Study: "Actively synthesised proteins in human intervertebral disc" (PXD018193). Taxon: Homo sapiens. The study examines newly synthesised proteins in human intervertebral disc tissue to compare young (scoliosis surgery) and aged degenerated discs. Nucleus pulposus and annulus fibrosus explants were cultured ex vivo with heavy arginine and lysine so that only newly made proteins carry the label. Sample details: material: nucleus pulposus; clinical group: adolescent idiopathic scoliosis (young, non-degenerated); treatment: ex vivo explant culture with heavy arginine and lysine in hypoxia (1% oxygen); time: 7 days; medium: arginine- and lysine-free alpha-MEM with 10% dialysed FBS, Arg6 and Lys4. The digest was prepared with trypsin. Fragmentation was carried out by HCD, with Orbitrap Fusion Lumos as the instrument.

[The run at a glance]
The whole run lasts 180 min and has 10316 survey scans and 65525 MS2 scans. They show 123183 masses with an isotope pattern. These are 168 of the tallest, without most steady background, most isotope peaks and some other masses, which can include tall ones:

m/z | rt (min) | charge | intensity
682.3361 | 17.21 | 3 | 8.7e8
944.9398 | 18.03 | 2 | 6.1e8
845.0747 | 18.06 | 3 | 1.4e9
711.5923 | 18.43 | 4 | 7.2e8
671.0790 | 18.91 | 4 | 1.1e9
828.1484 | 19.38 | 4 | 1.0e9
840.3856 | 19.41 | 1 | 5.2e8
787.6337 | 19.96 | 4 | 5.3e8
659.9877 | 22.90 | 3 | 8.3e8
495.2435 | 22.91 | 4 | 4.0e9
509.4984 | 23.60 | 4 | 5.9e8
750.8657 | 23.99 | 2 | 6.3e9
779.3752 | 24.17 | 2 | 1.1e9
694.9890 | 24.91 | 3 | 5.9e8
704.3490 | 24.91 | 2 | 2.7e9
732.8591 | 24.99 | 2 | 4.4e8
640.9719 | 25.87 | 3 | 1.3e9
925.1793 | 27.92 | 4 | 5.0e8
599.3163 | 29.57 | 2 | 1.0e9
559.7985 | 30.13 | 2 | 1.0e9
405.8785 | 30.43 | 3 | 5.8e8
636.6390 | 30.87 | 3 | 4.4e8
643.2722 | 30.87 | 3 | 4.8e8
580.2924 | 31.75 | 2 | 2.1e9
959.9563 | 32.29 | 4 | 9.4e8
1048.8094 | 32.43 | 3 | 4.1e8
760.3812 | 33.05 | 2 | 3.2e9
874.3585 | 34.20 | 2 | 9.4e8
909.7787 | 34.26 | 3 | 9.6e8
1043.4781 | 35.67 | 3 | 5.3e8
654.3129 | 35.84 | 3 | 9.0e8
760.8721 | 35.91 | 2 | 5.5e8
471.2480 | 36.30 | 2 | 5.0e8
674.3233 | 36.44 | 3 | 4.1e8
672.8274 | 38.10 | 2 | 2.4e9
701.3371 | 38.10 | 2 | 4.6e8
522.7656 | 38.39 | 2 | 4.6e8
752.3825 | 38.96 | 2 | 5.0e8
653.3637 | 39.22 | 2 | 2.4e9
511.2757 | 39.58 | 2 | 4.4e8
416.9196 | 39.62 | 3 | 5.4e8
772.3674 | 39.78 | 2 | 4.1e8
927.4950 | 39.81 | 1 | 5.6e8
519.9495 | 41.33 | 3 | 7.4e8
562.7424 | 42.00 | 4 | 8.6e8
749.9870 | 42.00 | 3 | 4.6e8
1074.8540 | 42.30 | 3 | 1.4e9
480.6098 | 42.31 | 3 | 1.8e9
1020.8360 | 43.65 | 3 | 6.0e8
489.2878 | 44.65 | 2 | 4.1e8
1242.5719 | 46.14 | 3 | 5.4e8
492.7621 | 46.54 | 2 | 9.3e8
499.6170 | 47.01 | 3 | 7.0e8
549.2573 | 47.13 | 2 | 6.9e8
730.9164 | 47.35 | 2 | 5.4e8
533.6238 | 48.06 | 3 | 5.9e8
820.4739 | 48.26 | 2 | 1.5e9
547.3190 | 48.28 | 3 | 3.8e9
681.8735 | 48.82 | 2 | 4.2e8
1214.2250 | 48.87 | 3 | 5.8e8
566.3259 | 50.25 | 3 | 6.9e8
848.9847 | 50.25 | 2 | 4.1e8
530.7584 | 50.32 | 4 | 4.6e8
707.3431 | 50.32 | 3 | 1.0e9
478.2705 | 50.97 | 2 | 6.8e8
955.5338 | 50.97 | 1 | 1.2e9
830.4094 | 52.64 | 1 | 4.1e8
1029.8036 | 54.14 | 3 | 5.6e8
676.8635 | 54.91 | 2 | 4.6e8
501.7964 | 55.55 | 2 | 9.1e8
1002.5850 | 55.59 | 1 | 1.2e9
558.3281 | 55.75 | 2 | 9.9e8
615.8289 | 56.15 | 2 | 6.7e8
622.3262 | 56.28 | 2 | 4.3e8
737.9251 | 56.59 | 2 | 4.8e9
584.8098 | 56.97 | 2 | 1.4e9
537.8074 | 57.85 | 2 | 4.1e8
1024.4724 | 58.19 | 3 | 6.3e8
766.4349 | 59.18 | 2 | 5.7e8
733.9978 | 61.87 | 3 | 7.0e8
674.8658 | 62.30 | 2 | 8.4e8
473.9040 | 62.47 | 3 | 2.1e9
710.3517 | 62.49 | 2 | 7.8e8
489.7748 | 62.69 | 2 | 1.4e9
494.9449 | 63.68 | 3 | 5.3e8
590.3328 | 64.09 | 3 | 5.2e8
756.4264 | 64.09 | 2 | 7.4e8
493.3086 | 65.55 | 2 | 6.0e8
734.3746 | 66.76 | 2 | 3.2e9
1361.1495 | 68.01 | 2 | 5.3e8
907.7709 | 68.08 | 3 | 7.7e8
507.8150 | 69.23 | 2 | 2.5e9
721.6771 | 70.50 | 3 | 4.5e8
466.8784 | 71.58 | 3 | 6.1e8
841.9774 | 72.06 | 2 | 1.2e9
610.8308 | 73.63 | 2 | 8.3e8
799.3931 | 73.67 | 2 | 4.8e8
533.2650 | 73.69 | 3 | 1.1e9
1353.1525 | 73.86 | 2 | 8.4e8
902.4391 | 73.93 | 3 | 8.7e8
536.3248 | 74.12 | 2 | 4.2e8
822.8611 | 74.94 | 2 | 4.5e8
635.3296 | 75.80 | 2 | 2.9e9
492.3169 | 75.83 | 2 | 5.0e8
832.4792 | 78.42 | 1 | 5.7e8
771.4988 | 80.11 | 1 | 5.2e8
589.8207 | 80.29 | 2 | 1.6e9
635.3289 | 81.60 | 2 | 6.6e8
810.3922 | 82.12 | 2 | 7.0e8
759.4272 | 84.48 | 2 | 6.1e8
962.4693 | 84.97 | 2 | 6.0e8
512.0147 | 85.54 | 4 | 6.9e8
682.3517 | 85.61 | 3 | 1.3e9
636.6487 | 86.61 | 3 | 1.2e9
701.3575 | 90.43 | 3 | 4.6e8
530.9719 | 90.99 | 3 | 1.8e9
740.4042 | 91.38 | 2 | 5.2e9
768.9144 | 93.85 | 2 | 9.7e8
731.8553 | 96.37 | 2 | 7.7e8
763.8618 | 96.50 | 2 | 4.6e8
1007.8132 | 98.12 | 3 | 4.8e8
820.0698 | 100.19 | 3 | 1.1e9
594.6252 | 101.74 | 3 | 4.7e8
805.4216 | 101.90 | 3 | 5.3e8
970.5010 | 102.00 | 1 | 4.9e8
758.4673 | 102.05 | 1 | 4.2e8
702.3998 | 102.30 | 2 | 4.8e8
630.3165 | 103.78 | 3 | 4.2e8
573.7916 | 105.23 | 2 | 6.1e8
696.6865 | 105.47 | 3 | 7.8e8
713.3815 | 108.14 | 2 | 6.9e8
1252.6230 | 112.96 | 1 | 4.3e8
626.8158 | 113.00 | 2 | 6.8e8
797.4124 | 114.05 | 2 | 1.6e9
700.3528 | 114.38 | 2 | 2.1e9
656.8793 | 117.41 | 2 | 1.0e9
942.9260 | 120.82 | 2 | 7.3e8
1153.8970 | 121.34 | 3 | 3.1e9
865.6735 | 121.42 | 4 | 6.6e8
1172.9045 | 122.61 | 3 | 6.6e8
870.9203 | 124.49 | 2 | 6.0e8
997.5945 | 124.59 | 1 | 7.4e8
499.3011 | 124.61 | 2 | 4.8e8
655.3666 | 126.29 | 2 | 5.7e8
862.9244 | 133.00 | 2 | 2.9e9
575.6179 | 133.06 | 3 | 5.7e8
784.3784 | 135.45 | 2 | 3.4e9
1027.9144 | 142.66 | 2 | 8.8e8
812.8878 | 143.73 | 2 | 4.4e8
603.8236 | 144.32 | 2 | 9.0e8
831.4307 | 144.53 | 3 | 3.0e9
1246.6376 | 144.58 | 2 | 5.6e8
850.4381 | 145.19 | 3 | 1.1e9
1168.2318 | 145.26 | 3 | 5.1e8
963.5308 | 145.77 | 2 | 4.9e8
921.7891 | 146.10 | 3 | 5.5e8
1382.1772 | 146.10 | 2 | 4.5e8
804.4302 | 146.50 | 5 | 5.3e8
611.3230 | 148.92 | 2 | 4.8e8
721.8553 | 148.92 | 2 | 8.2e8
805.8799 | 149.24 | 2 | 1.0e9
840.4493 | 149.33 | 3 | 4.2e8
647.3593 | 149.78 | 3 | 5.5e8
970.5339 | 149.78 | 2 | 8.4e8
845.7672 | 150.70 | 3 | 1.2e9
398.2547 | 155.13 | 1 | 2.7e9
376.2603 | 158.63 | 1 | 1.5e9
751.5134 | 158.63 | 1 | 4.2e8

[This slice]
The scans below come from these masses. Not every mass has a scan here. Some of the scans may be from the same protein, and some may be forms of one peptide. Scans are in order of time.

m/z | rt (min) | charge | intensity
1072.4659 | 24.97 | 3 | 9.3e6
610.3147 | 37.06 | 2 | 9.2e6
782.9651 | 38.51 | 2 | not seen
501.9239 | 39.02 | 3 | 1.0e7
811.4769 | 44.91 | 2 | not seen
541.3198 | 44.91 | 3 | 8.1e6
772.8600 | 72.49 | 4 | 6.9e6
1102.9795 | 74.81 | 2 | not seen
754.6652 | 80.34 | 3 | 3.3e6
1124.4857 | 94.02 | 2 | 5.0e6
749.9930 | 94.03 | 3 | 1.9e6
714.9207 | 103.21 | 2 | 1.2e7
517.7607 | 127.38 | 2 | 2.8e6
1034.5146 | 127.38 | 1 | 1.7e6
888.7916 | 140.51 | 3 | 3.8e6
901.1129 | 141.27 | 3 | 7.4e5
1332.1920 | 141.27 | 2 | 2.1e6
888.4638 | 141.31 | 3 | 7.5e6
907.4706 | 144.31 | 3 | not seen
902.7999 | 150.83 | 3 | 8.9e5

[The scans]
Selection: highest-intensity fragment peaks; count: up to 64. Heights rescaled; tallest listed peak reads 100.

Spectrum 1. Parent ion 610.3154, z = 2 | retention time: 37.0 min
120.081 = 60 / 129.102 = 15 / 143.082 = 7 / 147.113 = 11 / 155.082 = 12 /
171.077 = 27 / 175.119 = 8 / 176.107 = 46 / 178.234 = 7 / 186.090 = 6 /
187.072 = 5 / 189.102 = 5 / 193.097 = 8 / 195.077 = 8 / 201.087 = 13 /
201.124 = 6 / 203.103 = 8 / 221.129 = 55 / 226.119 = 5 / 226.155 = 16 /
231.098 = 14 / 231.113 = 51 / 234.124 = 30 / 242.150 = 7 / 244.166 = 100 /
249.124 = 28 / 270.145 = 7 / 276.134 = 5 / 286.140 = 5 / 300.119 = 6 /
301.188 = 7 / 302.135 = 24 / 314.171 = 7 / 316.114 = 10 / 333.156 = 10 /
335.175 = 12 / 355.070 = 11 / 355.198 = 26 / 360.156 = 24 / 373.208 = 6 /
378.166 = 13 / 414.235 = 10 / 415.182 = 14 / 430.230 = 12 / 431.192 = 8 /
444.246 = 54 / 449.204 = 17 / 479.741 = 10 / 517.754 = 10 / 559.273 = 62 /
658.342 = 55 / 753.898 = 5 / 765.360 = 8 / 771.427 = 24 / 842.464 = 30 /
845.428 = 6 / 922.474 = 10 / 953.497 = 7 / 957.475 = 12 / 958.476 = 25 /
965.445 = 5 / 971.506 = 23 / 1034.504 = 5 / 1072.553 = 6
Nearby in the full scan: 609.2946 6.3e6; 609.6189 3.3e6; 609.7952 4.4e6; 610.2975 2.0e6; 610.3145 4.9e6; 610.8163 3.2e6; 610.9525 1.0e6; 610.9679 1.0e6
Identified fragments: y1 +K at 147.113 | y2 +P at 244.166 | y3 +E at 373.208 | y4 +A at 444.246 | y5 +D at 559.273 | y6 +V at 658.342 | y7 +I at 771.427 | y8 +A at 842.464 | y9 +E at 971.506 | y10 +T at 1072.553 | b2 +FT at 249.124 | b3 +E at 378.166 | b4 +A at 449.204 | y1-H2O at 129.102 | y2-H2O at 226.155 | y3-H2O at 355.198 | y9-H2O at 953.497 | b2-H2O at 231.113 | b3-H2O at 360.156 | b4-H2O at 431.192 | a2 at 221.129 | int DA at 187.072 | int EA at 201.087 | int TE-CO at 203.103 | int TE at 231.098 | int VDA at 286.140 | int TEA at 302.135 | int EAI at 314.171 | int DAE at 316.114 | int VDAE at 415.182 | immonium F at 120.081
Proposed peptides:
- FTEAIVDAEPK (prob. 99%)

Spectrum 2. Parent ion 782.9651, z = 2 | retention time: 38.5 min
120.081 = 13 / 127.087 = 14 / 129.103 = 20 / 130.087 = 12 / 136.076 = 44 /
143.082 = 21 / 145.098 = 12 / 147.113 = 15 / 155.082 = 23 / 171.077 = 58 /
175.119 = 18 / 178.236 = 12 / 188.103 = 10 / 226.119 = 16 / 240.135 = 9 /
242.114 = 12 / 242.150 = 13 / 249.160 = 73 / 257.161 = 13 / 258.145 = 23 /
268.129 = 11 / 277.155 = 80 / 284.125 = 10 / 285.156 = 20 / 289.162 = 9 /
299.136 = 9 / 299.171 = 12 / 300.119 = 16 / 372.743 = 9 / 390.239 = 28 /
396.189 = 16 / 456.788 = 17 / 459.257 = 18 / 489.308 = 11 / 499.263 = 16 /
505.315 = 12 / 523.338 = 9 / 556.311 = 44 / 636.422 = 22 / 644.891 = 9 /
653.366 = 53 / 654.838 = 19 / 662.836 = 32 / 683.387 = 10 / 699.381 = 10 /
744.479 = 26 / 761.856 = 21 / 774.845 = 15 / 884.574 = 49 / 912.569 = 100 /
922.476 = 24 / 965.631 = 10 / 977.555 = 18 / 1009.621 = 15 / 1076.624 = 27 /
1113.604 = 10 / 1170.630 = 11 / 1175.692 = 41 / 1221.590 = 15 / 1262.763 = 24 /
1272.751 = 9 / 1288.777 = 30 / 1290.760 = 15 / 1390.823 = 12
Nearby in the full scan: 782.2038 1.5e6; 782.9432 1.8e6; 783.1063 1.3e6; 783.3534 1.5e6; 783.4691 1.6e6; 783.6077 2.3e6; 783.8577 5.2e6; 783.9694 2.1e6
Identified fragments: y1 +K at 147.113 | y4 +PSQ at 459.257 | y5 +P at 556.311 | y6 +P at 653.366 | y9 +RPA at 977.555 | y10 +V at 1076.624 | y11 +V at 1175.692 | y12 +I at 1288.777 | y12^2+ at 644.891 | b2 +YL at 277.155 | b3 +I at 390.239 | b4 +V at 489.308 | b6 +VR at 744.479 | b8 +PA at 912.569 | b8^2+ at 456.788 | b9 +P at 1009.621 | b9^2+ at 505.315 | b12 +PPS at 1290.760 | y1-H2O at 129.103 | y1-NH3 at 130.087 | y2-H2O at 257.161 | y2-NH3 at 258.145 | b12-H2O at 1272.751 | a2 at 249.160 | a8 at 884.574 | a12 at 1262.763 | immonium Y at 136.076
Proposed peptides:
- YLIVVRPAPPPSQK (prob. 99%)

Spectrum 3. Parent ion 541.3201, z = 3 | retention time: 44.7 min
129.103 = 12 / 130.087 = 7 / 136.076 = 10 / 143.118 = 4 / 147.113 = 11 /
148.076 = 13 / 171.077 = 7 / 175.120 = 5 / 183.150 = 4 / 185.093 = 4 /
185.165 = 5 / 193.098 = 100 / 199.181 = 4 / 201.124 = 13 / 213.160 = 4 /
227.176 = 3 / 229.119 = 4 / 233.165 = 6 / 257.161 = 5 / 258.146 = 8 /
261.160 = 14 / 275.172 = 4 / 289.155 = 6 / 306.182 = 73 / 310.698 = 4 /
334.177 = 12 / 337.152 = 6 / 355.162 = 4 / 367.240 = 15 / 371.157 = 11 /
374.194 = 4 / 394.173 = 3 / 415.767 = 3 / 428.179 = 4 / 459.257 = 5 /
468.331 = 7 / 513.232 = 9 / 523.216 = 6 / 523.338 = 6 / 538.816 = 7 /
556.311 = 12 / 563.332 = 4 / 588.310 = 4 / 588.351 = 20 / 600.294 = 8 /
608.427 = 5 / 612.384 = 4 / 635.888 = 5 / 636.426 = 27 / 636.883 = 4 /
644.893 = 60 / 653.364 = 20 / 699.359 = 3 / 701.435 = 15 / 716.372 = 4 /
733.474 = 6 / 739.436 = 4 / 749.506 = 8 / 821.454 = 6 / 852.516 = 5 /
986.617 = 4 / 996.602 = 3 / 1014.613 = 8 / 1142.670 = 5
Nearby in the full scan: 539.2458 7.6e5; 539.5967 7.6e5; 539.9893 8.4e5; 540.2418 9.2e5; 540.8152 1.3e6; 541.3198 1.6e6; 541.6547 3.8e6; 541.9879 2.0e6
Relative to scan 2, the neutral mass is about 57.02 Da heavier. Shared peaks include that scan's y1, y4, y5, y6 and y12^2+. Moved by the same mass: that scan's b2 to 334.177.
Identified fragments: y1 +K at 147.113 | y2 +Q at 275.172 | y4 +PS at 459.257 | y5 +P at 556.311 | y6 +P at 653.364 | y8 +PA at 821.454 | y10^2+ +VR at 538.816 | y11^2+ +V at 588.351 | y12^2+ +I at 644.893 | y13^2+ +L at 701.435 | b2 +(cam)-YL at 334.177 | y1-H2O at 129.103 | y1-NH3 at 130.087 | y2-H2O at 257.161 | y2-NH3 at 258.146 | y12-H2O^2+ at 635.888 | a1 at 193.098 | a2 at 306.182 | int PS at 185.093 | int IV-CO at 185.165 | int LI-CO at 199.181 | int IV at 213.160 | int LI at 227.176 | int IVVR at 468.331 | immonium Y at 136.076
Proposed peptides:
- (cam)-YLIVVRPAPPPSQK (prob. 85%)

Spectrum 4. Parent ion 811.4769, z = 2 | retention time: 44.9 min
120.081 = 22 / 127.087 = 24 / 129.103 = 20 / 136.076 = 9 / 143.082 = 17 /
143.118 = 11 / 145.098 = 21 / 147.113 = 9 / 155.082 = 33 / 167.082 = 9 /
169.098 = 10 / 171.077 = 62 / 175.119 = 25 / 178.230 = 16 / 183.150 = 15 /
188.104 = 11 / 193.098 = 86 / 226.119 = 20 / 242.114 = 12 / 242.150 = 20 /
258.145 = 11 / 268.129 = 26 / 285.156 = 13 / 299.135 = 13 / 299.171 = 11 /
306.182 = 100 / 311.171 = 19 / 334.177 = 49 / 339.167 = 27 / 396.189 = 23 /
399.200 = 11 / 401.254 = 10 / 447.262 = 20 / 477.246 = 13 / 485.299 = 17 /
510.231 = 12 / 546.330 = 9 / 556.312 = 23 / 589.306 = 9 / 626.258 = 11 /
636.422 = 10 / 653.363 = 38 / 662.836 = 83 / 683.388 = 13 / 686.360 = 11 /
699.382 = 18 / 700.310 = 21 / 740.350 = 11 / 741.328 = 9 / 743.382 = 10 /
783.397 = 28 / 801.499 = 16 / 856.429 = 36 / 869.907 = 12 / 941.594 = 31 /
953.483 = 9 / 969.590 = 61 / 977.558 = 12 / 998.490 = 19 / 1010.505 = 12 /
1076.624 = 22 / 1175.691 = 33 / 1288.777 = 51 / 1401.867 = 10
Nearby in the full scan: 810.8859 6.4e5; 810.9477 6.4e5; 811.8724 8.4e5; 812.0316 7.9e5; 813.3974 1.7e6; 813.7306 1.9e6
The same neutral mass as scan 3, in a different charge state and at about the same time. Recurring here: that scan's b2, y1, y5 and y6.
Identified fragments: y1 +K at 147.113 | y5 at 556.312 | y6 +P at 653.363 | y9 +RPA at 977.558 | y10 +V at 1076.624 | y11 +V at 1175.691 | y12 +I at 1288.777 | y13 +L at 1401.867 | b2 +(cam)-YL at 334.177 | b3 +I at 447.262 | b4 +V at 546.330 | b6 +VR at 801.499 | b8 +PA at 969.590 | b8^2+ at 485.299 | y1-H2O at 129.103 | y2-NH3 at 258.145 | a1 at 193.098 | a2 at 306.182 | a8 at 941.594 | immonium Y at 136.076
Proposed peptides:
- (cam)-YLIVVRPAPPPSQK (prob. 60%)

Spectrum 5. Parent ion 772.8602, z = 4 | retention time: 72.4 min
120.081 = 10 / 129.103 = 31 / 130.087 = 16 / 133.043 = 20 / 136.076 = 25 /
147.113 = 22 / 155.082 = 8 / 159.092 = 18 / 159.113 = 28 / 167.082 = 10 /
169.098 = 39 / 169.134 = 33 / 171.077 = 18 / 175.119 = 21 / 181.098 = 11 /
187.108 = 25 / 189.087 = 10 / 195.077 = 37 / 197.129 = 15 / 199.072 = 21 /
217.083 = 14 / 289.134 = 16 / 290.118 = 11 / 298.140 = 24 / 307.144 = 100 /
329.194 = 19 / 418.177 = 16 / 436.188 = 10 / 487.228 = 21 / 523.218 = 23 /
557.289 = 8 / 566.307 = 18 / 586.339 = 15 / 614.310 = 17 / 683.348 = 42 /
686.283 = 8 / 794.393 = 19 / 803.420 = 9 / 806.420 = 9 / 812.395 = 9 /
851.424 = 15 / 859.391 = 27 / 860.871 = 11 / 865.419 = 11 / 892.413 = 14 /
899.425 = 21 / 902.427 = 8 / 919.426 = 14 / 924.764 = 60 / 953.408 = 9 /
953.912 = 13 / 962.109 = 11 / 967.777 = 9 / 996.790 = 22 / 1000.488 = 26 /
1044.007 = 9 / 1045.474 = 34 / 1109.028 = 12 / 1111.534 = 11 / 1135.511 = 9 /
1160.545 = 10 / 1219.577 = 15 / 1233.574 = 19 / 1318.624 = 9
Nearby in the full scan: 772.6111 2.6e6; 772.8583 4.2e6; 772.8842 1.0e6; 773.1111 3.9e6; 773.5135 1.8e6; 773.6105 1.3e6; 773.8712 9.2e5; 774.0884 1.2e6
Identified fragments: y1 +K at 147.113 | y2 +C(cam) at 307.144 | y3 +E at 436.188 | y4 +S at 523.218 | y5 +Y at 686.283 | y15^2+ at 953.408 | y17^2+ +AI at 1045.474 | y22^3+ at 859.391 | y23^3+ +V at 892.413 | y24^3+ +P at 924.764 | y25^3+ +E at 967.777 | y26^3+ +S at 996.790 | b2 +VS at 187.108 | y1-H2O at 129.103 | y1-NH3 at 130.087 | y2-H2O at 289.134 | y2-NH3 at 290.118 | y3-H2O at 418.177 | b2-H2O at 169.098 | b3-H2O at 298.140 | a2 at 159.113 | int PV-CO at 169.134 | int SE-CO at 189.087 | int PV at 197.129 | int SE-H2O at 199.072 | int SE at 217.083 | immonium F at 120.081 | immonium C(cam) at 133.043 | immonium Y at 136.076 | immonium W at 159.092 | y15^2+ iso1 at 953.912
Proposed peptides:
- VSEPVSAGRDAIWTERPFNSDSYSEC(cam)K isolated at M+1 (prob. 90%)

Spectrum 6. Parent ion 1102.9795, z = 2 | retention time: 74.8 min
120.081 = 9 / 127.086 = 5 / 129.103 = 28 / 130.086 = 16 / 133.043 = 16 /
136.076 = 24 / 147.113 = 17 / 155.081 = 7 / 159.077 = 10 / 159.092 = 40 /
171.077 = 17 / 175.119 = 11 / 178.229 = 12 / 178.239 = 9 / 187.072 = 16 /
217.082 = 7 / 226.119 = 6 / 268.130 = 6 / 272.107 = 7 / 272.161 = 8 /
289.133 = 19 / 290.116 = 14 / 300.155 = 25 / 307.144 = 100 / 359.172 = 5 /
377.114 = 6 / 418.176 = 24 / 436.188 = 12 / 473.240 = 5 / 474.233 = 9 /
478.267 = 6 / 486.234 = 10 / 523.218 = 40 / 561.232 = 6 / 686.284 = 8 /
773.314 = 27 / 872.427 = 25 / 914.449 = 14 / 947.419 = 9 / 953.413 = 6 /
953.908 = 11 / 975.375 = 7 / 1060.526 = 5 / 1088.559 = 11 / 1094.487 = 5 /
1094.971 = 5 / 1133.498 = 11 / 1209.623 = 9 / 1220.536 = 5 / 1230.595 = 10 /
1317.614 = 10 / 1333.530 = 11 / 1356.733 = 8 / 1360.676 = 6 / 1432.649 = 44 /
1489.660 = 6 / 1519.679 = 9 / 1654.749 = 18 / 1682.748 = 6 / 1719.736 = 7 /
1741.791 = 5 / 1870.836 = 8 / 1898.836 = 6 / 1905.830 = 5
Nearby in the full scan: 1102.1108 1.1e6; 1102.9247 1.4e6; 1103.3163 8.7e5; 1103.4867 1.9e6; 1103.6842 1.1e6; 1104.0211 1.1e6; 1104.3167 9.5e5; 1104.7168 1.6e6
Identified fragments: y1 +K at 147.113 | y2 +C(cam) at 307.144 | y3 +E at 436.188 | y4 +S at 523.218 | y5 +Y at 686.284 | y6 +S at 773.314 | y8 +SD at 975.375 | y11 +PFN at 1333.530 | y12 +R at 1489.660 | y14 +TE at 1719.736 | y15 +W at 1905.830 | y15^2+ at 953.413 | b2 +DA at 187.072 | b3 +I at 300.155 | b4 +W at 486.234 | b7 +TER at 872.427 | b10 +PFN at 1230.595 | b11 +S at 1317.614 | b12 +D at 1432.649 | b13 +S at 1519.679 | b14 +Y at 1682.748 | b16 +SE at 1898.836 | y1-H2O at 129.103 | y1-NH3 at 130.086 | y2-H2O at 289.133 | y2-NH3 at 290.116 | y3-H2O at 418.176 | a2 at 159.077 | a3 at 272.161 | a14 at 1654.749 | a16 at 1870.836 | int SE at 217.082 | int PFN at 359.172 | int SEC(cam) at 377.114 | int PFNSD at 561.232 | immonium F at 120.081 | immonium C(cam) at 133.043 | immonium Y at 136.076 | immonium W at 159.092 | y15^2+ iso1 at 953.908
Proposed peptides:
- DAIWTERPFNSDSYSEC(cam)K (prob. 99%)

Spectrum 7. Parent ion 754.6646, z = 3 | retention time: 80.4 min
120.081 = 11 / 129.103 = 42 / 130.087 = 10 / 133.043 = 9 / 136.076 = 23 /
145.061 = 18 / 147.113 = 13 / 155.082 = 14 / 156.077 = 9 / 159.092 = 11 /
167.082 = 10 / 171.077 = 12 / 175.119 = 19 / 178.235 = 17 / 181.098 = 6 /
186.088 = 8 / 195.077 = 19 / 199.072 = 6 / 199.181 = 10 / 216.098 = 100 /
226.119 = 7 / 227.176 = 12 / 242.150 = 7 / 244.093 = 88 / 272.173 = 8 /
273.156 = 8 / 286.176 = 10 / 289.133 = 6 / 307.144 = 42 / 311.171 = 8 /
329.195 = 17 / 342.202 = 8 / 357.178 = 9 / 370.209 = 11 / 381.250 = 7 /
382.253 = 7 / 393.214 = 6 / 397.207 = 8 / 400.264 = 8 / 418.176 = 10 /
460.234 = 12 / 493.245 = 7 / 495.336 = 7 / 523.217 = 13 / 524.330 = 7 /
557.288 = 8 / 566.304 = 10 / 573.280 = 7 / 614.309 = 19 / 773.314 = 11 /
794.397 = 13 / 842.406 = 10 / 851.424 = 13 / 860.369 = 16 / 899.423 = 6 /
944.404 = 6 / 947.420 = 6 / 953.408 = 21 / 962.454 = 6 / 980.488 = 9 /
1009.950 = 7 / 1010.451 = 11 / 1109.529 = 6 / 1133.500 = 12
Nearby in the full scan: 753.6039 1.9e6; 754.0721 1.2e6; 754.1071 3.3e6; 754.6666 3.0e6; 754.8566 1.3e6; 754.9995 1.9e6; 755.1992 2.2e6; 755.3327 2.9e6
Identified fragments: y1 +K at 147.113 | y2 +C(cam) at 307.144 | y4 +SE at 523.217 | y6 +SY at 773.314 | y14^2+ at 860.369 | y15^2+ +W at 953.408 | y16^2+ +I at 1009.950 | b2 +(cam)-DA at 244.093 | b3 +I at 357.178 | y1-H2O at 129.103 | y1-NH3 at 130.087 | y2-H2O at 289.133 | y3-H2O at 418.176 | y15-H2O^2+ at 944.404 | a1 at 145.061 | a2 at 216.098 | int WTER at 573.280 | immonium F at 120.081 | immonium C(cam) at 133.043 | immonium Y at 136.076 | immonium W at 159.092 | y16^2+ iso1 at 1010.451
Proposed peptides:
- (cam)-DAIWTERPFNSDSYSEC(cam)K (prob. 35%)

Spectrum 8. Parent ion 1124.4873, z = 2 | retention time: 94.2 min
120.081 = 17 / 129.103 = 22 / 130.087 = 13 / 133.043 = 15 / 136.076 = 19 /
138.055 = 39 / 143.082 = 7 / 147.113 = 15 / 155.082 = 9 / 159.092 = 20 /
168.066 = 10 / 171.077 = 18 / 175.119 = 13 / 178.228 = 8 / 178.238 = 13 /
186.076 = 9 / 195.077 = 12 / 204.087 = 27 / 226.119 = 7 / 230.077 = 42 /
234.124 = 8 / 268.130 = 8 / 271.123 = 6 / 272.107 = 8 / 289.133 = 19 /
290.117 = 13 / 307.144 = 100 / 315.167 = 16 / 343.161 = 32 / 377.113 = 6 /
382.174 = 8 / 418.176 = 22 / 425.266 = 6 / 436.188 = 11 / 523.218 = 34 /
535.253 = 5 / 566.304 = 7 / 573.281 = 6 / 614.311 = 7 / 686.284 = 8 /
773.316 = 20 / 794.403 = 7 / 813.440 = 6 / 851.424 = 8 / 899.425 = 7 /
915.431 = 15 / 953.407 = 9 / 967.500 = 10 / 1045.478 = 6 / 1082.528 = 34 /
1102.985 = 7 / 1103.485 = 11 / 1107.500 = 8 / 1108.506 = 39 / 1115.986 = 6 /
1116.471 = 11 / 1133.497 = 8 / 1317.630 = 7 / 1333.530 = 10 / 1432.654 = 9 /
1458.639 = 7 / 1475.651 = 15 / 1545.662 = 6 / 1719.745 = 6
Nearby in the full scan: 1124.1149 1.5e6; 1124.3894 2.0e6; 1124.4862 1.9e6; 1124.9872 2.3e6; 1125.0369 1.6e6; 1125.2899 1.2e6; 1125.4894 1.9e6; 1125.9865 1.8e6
Against scan 6, this peptide measures about 43.02 Da heavier. Shared peaks include scan 6's y2, y3, y4, y5, y6, y11, y14 and y15^2+. Moved by the same mass: scan 6's b3 to 343.161, b7 to 915.431, b12 to 1475.651.
Identified fragments: y1 +K at 147.113 | y2 +C(cam) at 307.144 | y3 +E at 436.188 | y4 +S at 523.218 | y5 +Y at 686.284 | y6 +S at 773.316 | y11 at 1333.530 | y14 +TER at 1719.745 | y15^2+ +W at 953.407 | y17^2+ +AI at 1045.478 | b2 +(carb)-DA at 230.077 | b3 +I at 343.161 | b7 at 915.431 | b12 at 1475.651 | y1-H2O at 129.103 | y1-NH3 at 130.087 | y2-H2O at 289.133 | y2-NH3 at 290.117 | y3-H2O at 418.176 | b12-NH3 at 1458.639 | b13-NH3 at 1545.662 | a3 at 315.167 | parent-NH3^2+ at 1115.986 | int SEC(cam) at 377.113 | int WTER at 573.281 | immonium F at 120.081 | immonium C(cam) at 133.043 | immonium Y at 136.076 | immonium W at 159.092
Proposed peptides:
- (carb)-DAIWTERPFNSDSYSEC(cam)K (prob. 90%)

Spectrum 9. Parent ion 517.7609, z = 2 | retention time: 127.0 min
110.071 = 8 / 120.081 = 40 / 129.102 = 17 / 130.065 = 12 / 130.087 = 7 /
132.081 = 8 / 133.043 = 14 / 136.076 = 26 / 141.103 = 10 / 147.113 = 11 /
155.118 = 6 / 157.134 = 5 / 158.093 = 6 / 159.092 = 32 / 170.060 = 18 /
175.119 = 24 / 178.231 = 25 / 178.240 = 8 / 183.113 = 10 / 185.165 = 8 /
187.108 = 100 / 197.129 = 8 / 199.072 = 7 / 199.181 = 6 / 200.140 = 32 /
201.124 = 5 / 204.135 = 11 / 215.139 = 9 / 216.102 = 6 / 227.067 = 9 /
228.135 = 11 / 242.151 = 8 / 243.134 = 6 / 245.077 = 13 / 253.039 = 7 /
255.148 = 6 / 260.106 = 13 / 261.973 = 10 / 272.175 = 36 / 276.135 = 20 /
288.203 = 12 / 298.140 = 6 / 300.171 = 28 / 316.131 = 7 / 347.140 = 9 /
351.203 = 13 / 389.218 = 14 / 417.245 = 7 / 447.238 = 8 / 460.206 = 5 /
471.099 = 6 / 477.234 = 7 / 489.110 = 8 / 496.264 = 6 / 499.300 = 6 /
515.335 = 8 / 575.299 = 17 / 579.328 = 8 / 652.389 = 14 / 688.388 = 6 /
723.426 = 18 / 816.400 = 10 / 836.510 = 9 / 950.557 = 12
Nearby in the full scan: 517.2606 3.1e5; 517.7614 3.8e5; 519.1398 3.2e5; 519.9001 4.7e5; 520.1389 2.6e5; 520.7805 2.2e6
Identified fragments: y2 +PA at 187.108 | y3 +C(cam) at 347.140 | b2 +WI at 300.171 | b3 +F at 447.238 | b4 +Q at 575.299 | b5 +I at 688.388 | a2 at 272.175 | int IFQ at 389.218 | immonium F at 120.081 | immonium C(cam) at 133.043 | immonium W at 159.092
Proposed peptides:
- WIFQIC(cam)PA (prob. 95%)

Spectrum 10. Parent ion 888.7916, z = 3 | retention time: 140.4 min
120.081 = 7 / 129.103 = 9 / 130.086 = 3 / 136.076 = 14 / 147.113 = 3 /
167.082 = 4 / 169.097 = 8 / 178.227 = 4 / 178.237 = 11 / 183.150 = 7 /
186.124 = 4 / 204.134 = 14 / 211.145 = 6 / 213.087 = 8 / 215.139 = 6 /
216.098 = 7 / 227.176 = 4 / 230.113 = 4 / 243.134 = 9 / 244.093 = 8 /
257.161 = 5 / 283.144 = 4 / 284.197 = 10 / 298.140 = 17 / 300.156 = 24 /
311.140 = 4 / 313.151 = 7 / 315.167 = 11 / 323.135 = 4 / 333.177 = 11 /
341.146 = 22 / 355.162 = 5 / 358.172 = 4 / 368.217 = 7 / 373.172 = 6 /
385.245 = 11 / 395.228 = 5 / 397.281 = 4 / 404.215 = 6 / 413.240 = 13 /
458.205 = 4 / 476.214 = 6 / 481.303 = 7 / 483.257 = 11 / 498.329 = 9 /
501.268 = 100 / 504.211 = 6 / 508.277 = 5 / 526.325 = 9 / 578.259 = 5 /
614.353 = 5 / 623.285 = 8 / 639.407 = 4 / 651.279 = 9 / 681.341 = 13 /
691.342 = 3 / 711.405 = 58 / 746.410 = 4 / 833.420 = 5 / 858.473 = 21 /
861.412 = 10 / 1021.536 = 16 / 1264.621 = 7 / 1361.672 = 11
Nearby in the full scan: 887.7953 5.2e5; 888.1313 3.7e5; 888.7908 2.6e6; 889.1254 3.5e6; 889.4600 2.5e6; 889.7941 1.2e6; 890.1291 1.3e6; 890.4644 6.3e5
Identified fragments: y1 +K at 147.113 | y2 +G at 204.134 | y3 +E at 333.177 | y4 +A at 404.215 | y5 +P at 501.268 | y6 +L at 614.353 | y7 +P at 711.405 | y8 +F at 858.473 | y9 +Y at 1021.536 | y11 +N(deam)Q at 1264.621 | y12 +P at 1361.672 | y12^2+ at 681.341 | b2 +LE at 243.134 | b3 +G at 300.156 | b4 +L at 413.240 | b5 +L at 526.325 | b6 +L at 639.407 | y1-H2O at 129.103 | y1-NH3 at 130.086 | y2-H2O at 186.124 | y3-H2O at 315.167 | y5-H2O at 483.257 | b4-H2O at 395.228 | a2 at 215.139 | a4 at 385.245 | a5 at 498.329 | int PA at 169.097 | int PL-CO at 183.150 | int PL at 211.145 | int PN(deam) at 213.087 | int N(deam)Q-CO at 216.098 | int LL at 227.176 | int N(deam)Q at 244.093 | int YF-CO at 283.144 | int GLL at 284.197 | int PAE at 298.140 | int YF at 311.140 | int PN(deam)Q at 341.146 | int PAEG at 355.162 | int GSNV at 358.172 | int GLLL at 397.281 | int PN(deam)QY at 504.211 | int PLPAE at 508.277 | int PN(deam)QYF at 651.279 | immonium F at 120.081 | immonium Y at 136.076
Proposed peptides:
- LEGLLLGYGSNVSPN(deam)QYFPLPAEGK (prob. 70%)
- LEGLLLGYGSNVSPNQ(deam)YFPLPAEGK (prob. 25%)
The doubt is over which residue is modified.

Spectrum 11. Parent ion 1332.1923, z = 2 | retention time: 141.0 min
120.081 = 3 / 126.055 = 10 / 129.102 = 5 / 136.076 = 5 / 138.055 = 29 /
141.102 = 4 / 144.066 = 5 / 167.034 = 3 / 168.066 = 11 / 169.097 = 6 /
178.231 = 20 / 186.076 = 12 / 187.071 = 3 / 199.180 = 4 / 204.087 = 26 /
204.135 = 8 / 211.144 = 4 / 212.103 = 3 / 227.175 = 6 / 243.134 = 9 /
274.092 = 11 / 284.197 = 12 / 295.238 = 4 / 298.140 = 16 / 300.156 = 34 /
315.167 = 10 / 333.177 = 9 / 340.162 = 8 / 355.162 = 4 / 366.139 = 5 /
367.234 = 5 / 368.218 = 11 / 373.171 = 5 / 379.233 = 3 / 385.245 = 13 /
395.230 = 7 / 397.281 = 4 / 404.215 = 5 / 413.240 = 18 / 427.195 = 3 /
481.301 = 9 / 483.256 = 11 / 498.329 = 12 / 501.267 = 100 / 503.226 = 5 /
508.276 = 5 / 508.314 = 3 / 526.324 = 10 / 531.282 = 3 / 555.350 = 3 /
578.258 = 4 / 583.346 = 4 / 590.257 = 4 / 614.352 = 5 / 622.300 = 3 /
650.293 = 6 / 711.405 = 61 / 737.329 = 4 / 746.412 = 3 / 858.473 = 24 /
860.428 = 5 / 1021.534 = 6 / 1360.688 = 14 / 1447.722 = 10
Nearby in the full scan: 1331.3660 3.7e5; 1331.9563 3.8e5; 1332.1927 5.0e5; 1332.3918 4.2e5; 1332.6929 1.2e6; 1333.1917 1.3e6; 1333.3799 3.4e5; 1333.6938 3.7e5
Identified fragments: y2 +GK at 204.135 | y3 +E at 333.177 | y4 +A at 404.215 | y5 +P at 501.267 | y6 +L at 614.352 | y7 +P at 711.405 | y8 +F at 858.473 | y9 +Y at 1021.534 | y12 +PNQ at 1360.688 | y13 +S at 1447.722 | b2 +LE at 243.134 | b3 +G at 300.156 | b4 +L at 413.240 | b5 +L at 526.324 | y1-H2O at 129.102 | y3-H2O at 315.167 | y5-H2O at 483.256 | b4-H2O at 395.230 | b5-H2O at 508.314 | a4 at 385.245 | a5 at 498.329 | int PA-CO at 141.102 | int PA at 169.097 | int EG at 187.071 | int LL-CO at 199.180 | int PL at 211.144 | int PN at 212.103 | int LL at 227.175 | int GLL at 284.197 | int PAE at 298.140 | int PNQ at 340.162 | int PAEG at 355.162 | int PLPA at 379.233 | int GLLL at 397.281 | int SPNQ at 427.195 | int PNQY at 503.226 | int PLPAE at 508.276 | int PNQYF at 650.293 | immonium F at 120.081 | immonium Y at 136.076
Proposed peptides:
- LEGLLLGYGSNVSPNQYFPLPAEGK (prob. 99%)

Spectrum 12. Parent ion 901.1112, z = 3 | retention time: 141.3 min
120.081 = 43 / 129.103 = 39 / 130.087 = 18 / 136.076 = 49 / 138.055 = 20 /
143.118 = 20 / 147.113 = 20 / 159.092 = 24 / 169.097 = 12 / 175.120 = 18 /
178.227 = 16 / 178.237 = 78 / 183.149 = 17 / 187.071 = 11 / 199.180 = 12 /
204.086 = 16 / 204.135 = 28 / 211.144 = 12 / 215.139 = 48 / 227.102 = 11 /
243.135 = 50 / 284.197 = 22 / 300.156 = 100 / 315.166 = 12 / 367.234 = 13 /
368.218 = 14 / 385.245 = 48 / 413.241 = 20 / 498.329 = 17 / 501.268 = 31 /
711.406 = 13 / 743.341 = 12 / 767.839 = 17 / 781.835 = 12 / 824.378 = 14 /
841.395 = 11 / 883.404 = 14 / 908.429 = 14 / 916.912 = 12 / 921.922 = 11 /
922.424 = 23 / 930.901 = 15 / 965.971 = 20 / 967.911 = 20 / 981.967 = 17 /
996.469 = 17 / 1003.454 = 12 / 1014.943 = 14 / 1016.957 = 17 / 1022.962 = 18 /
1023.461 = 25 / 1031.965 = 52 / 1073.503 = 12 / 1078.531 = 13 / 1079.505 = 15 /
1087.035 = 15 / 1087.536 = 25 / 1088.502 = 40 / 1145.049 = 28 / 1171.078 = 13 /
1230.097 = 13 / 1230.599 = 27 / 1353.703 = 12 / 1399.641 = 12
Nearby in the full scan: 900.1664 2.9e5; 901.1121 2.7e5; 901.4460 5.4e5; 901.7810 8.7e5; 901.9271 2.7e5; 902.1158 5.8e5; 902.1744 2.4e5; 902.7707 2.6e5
Identified fragments: no ion series assigned
Proposed peptides: unidentified

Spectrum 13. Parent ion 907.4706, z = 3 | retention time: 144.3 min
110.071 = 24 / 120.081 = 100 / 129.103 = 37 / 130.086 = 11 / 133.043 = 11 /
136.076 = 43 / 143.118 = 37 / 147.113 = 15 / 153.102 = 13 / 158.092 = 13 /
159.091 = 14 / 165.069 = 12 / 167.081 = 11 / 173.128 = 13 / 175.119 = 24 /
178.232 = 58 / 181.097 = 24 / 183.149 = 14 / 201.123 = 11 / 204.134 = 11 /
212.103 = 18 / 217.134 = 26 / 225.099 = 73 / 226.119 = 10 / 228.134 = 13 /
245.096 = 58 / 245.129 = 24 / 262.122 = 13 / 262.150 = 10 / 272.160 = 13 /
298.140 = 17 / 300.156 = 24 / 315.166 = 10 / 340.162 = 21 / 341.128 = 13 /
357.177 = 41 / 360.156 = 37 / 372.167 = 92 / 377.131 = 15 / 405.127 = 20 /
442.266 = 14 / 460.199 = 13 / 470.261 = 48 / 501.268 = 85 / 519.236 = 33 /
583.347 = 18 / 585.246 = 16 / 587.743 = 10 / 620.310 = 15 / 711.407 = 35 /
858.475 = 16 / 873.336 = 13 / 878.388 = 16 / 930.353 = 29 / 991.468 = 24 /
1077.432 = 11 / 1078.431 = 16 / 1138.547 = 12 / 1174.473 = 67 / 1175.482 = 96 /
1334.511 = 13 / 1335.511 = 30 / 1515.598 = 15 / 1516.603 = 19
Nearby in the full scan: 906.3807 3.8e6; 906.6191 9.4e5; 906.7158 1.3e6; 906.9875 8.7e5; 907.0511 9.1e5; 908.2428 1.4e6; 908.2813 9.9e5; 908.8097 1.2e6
Identified fragments: y1 +K at 147.113 | y2 +G at 204.134 | y5 +PAE at 501.268 | y7 +PL at 711.407 | y8 +F at 858.475 | b2 +(cam)-LE at 300.156 | b3 +G at 357.177 | b4 +L at 470.261 | b5 +L at 583.347 | y1-H2O at 129.103 | y1-NH3 at 130.086 | y3-H2O at 315.166 | a1 at 143.118 | a2 at 272.160 | a4 at 442.266 | int PAE at 298.140 | int PNQ at 340.162 | immonium F at 120.081 | immonium Y at 136.076
Proposed peptides:
- (cam)-LEGLLLGYGSNVSPNQYFPLPAEGK (prob. 40%)

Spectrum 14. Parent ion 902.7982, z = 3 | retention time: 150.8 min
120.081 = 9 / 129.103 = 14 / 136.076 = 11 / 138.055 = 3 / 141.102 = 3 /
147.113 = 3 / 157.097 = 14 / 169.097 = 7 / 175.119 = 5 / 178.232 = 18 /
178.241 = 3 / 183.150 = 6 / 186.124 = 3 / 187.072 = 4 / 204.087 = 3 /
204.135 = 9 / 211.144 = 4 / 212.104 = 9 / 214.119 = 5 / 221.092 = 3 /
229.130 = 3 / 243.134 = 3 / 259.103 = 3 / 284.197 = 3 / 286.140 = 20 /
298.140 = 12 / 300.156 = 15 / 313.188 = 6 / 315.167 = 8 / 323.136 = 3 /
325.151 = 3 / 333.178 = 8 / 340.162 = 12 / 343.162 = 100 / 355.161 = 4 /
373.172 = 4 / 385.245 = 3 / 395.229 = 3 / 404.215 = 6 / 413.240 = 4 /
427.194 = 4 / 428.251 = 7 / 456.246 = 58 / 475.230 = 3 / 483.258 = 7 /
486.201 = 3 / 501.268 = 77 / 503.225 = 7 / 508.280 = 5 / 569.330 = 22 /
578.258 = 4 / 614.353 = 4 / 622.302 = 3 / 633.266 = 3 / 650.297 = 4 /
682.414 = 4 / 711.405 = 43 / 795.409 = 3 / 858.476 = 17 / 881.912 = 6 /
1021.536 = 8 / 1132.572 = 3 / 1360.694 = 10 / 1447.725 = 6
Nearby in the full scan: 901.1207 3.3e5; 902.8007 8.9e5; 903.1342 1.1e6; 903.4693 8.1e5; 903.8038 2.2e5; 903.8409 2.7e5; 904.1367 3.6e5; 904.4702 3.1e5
Against scan 11, the neutral mass is about 43.00 Da heavier. The peaks in common include that scan's y4, y5, y6, y7, y8, y9, y12 and y13. Shifted by that mass: scan 11's b2 to 286.140, b3 to 343.162, b4 to 456.246, b5 to 569.330.
Identified fragments: y1 +K at 147.113 | y2 +G at 204.135 | y3 +E at 333.178 | y4 +A at 404.215 | y5 +P at 501.268 | y6 +L at 614.353 | y7 +P at 711.405 | y8 +F at 858.476 | y9 +Y at 1021.536 | y12 +PNQ at 1360.694 | y13 +S at 1447.725 | b1 +(carb)-L at 157.097 | b2 +E at 286.140 | b3 +G at 343.162 | b4 +L at 456.246 | b5 +L at 569.330 | b6 +L at 682.414 | y2-H2O at 186.124 | y5-H2O at 483.258 | y10-NH3 at 1132.572 | b3-H2O at 325.151 | a1 at 129.103 | a3 at 315.167 | a4 at 428.251 | int PA-CO at 141.102 | int PA at 169.097 | int PL-CO at 183.150 | int EG at 187.072 | int PL at 211.144 | int PN at 212.104 | int NV at 214.119 | int GY at 221.092 | int GSN at 259.103 | int GLL at 284.197 | int PAE at 298.140 | int EGL at 300.156 | int PNQ at 340.162 | int PAEG at 355.161 | int EGLL at 413.240 | int SPNQ at 427.194 | int PNQY at 503.225 | int PLPAE at 508.280 | int PNQYF at 650.297 | immonium F at 120.081 | immonium Y at 136.076
Proposed peptides:
- (carb)-LEGLLLGYGSNVSPNQYFPLPAEGK (prob. 90%)

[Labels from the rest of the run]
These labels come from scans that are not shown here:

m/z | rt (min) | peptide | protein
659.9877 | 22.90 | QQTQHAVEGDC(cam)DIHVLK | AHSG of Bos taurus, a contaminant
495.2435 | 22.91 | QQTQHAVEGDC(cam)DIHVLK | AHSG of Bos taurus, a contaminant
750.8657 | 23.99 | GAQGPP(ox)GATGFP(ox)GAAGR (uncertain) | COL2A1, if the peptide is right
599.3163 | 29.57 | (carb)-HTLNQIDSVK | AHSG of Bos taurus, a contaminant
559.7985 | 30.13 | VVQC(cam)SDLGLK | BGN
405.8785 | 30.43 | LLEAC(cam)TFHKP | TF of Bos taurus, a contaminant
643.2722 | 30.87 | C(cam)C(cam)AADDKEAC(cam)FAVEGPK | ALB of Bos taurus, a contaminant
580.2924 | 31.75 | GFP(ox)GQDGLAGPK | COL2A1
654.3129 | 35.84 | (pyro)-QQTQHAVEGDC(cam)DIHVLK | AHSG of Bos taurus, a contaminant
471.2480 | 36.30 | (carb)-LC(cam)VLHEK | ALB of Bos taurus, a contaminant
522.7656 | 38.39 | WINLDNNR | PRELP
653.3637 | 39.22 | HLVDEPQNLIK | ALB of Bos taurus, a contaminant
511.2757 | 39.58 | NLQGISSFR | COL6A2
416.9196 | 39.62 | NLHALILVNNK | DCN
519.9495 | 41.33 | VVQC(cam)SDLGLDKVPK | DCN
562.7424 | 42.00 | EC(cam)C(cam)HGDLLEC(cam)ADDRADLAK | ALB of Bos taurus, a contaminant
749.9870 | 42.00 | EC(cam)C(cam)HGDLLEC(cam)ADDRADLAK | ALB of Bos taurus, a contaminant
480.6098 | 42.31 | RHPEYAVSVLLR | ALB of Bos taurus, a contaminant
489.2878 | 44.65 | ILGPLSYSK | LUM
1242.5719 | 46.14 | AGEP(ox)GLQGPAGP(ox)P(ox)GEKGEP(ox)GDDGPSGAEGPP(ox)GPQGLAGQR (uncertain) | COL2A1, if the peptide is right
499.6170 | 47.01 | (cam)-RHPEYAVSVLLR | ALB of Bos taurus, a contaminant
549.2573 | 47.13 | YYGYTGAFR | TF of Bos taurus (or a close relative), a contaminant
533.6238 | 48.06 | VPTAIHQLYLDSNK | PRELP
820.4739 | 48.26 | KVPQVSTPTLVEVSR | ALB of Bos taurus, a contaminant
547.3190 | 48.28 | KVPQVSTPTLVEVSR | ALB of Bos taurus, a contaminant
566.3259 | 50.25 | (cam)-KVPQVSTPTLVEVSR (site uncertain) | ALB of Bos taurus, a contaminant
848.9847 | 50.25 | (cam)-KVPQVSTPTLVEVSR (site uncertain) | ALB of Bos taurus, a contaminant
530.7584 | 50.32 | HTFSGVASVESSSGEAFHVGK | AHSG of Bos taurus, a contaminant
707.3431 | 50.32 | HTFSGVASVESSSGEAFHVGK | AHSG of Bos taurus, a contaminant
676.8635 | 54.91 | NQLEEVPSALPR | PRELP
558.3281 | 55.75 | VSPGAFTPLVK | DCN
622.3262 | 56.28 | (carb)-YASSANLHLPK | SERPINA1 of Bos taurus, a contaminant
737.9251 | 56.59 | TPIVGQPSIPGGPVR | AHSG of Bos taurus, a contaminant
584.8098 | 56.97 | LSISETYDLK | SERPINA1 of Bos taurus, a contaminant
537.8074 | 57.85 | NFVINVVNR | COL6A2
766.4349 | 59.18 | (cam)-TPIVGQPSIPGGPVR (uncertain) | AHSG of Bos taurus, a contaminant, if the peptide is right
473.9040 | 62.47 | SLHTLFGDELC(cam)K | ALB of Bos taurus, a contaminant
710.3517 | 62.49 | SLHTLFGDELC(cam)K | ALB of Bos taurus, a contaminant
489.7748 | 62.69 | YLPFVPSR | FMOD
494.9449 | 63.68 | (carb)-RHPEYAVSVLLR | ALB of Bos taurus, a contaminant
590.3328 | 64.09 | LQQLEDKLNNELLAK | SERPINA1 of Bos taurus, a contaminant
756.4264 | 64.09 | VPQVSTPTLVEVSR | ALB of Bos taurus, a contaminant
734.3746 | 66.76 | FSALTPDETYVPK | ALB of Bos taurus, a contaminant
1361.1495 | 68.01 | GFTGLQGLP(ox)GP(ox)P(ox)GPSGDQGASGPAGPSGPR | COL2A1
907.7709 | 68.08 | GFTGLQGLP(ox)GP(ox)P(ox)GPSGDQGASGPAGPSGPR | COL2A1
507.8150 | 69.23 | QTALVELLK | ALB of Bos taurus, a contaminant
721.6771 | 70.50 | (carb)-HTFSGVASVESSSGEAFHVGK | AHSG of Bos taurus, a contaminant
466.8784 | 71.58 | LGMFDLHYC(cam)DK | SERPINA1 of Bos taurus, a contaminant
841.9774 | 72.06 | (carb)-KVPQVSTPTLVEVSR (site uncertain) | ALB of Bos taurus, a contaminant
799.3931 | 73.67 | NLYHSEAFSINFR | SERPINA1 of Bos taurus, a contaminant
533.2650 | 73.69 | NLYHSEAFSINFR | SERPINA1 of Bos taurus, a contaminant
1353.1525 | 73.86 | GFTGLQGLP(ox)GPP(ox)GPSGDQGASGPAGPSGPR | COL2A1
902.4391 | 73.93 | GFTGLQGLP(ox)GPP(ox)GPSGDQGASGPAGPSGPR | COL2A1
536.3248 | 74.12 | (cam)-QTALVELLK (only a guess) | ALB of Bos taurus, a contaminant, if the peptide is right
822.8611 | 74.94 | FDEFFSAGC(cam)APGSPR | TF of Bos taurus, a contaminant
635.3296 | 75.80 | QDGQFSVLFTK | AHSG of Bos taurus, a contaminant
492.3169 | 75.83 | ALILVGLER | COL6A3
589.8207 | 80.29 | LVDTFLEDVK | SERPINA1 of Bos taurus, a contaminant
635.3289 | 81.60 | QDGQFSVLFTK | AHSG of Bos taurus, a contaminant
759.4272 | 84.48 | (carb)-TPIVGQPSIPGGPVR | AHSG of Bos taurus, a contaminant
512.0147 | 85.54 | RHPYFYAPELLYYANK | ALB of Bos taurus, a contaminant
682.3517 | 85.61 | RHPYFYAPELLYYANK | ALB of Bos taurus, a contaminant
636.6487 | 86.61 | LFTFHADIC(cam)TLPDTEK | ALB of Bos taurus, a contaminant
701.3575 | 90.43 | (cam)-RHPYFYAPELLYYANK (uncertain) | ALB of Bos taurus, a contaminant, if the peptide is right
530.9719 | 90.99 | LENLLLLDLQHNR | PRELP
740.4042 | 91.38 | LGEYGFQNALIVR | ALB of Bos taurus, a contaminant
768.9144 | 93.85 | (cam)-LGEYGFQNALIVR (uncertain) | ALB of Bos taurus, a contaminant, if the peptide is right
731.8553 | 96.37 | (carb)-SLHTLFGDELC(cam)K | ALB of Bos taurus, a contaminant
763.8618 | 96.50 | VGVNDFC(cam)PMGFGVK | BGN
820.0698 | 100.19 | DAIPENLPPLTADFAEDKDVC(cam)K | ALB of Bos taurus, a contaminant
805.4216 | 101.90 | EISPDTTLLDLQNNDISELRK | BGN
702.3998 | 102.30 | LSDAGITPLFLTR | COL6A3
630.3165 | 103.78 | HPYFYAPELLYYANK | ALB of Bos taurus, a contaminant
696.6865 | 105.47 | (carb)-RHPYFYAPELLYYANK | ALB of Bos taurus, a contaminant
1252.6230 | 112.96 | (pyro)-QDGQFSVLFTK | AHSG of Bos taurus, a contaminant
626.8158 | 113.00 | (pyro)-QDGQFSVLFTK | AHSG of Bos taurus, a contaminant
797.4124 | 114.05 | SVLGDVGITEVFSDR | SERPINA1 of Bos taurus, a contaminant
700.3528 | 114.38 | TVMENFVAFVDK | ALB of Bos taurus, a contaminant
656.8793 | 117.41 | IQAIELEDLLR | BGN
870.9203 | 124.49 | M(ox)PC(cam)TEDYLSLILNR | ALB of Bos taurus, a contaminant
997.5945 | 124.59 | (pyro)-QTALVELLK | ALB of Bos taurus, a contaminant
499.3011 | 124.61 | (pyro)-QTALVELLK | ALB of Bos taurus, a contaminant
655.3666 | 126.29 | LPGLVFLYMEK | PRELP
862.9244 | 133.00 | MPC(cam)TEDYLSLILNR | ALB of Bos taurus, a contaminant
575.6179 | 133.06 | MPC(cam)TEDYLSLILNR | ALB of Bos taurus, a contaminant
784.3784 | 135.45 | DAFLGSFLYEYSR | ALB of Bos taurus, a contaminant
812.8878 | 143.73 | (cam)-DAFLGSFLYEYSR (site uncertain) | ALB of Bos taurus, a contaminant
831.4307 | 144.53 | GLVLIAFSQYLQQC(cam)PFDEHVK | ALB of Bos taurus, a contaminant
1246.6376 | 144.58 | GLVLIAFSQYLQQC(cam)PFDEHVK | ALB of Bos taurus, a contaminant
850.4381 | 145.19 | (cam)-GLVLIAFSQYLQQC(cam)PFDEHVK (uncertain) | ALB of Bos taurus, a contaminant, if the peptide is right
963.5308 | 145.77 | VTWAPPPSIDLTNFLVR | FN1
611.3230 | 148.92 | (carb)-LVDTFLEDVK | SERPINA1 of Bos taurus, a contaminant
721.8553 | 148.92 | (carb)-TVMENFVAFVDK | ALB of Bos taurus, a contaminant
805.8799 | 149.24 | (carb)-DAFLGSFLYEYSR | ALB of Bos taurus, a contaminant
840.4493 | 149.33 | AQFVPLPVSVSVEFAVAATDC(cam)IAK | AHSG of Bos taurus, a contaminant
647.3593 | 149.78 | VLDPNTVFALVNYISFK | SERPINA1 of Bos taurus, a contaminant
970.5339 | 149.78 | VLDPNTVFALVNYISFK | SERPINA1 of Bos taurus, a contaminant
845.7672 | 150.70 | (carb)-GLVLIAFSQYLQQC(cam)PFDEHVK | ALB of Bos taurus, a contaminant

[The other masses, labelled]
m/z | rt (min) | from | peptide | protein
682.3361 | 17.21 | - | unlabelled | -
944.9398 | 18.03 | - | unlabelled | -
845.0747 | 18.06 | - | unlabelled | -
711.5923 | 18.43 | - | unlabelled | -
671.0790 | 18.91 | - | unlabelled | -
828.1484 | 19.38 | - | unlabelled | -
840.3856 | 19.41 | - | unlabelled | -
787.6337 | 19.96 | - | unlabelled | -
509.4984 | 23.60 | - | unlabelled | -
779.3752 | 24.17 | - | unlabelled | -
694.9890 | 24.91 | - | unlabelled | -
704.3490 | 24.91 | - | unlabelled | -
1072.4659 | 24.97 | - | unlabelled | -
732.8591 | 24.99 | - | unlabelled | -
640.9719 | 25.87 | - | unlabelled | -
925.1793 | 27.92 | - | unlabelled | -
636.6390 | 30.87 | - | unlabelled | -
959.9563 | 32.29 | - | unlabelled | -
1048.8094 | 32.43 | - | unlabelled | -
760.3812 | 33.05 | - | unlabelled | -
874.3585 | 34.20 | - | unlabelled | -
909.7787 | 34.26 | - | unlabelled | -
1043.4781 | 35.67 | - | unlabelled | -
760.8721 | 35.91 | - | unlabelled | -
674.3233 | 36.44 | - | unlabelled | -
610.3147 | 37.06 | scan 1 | FTEAIVDAEPK | ABI3BP
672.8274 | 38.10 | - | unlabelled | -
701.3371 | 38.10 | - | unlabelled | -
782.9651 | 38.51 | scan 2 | YLIVVRPAPPPSQK | ABI3BP
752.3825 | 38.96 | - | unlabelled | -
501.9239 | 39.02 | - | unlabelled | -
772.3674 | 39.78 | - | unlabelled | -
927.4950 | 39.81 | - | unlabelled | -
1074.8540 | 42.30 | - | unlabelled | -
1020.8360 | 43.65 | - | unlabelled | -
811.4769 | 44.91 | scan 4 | (cam)-YLIVVRPAPPPSQK (uncertain) | ABI3BP, if the peptide is right
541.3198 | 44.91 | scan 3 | (cam)-YLIVVRPAPPPSQK | ABI3BP
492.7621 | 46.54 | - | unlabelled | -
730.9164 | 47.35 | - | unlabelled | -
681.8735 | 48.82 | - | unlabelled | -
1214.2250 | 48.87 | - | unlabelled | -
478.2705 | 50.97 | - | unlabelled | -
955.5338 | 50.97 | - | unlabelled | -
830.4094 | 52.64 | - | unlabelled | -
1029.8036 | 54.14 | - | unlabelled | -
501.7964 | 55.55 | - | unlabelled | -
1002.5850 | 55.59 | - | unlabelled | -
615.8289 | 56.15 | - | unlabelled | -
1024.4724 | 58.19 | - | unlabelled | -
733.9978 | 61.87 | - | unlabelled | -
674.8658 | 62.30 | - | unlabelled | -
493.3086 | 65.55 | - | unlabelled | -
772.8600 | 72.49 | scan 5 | VSEPVSAGRDAIWTERPFNSDSYSEC(cam)K isolated at M+1 | ABI3BP
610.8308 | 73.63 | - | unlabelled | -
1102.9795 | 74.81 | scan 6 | DAIWTERPFNSDSYSEC(cam)K | ABI3BP
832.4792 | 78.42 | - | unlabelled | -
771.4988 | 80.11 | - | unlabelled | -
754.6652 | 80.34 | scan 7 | (cam)-DAIWTERPFNSDSYSEC(cam)K (only a guess) | ABI3BP, if the peptide is right
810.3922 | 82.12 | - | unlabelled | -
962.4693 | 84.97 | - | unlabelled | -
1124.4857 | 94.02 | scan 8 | (carb)-DAIWTERPFNSDSYSEC(cam)K | ABI3BP
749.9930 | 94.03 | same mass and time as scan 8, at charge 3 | (carb)-DAIWTERPFNSDSYSEC(cam)K | ABI3BP
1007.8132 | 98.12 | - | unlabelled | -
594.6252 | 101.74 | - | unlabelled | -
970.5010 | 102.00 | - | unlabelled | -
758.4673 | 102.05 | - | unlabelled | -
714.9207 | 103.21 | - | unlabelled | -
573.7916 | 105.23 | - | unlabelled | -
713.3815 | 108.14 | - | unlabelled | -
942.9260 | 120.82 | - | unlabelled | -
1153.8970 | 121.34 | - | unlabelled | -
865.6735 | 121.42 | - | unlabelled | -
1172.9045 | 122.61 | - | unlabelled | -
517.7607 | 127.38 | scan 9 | WIFQIC(cam)PA | ABI3BP
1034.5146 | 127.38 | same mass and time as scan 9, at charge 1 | WIFQIC(cam)PA | ABI3BP
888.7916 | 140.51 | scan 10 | LEGLLLGYGSNVSPN(deam)QYFPLPAEGK (site uncertain) | ABI3BP
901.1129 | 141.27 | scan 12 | unlabelled | -
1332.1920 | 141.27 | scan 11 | LEGLLLGYGSNVSPNQYFPLPAEGK | ABI3BP
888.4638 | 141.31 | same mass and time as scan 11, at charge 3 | LEGLLLGYGSNVSPNQYFPLPAEGK | ABI3BP
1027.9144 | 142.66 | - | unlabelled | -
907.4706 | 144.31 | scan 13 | (cam)-LEGLLLGYGSNVSPNQYFPLPAEGK (only a guess) | ABI3BP, if the peptide is right
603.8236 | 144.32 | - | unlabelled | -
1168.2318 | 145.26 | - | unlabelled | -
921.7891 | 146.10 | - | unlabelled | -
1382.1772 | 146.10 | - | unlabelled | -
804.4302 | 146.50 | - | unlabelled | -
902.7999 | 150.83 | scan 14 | (carb)-LEGLLLGYGSNVSPNQYFPLPAEGK | ABI3BP
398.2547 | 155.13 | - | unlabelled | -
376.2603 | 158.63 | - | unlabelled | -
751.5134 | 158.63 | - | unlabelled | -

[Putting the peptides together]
- Scans 1, 2, 3, 5, 6, 8, 9, 10, 11 and 14: 6 peptides of Target of Nesh-SH3 (ABI3BP, Q7Z7G0). These scans cover residues 56-105, 169-176 and 930-956 of its 1068 residues. Scans 4, 7 and 13 may belong here too.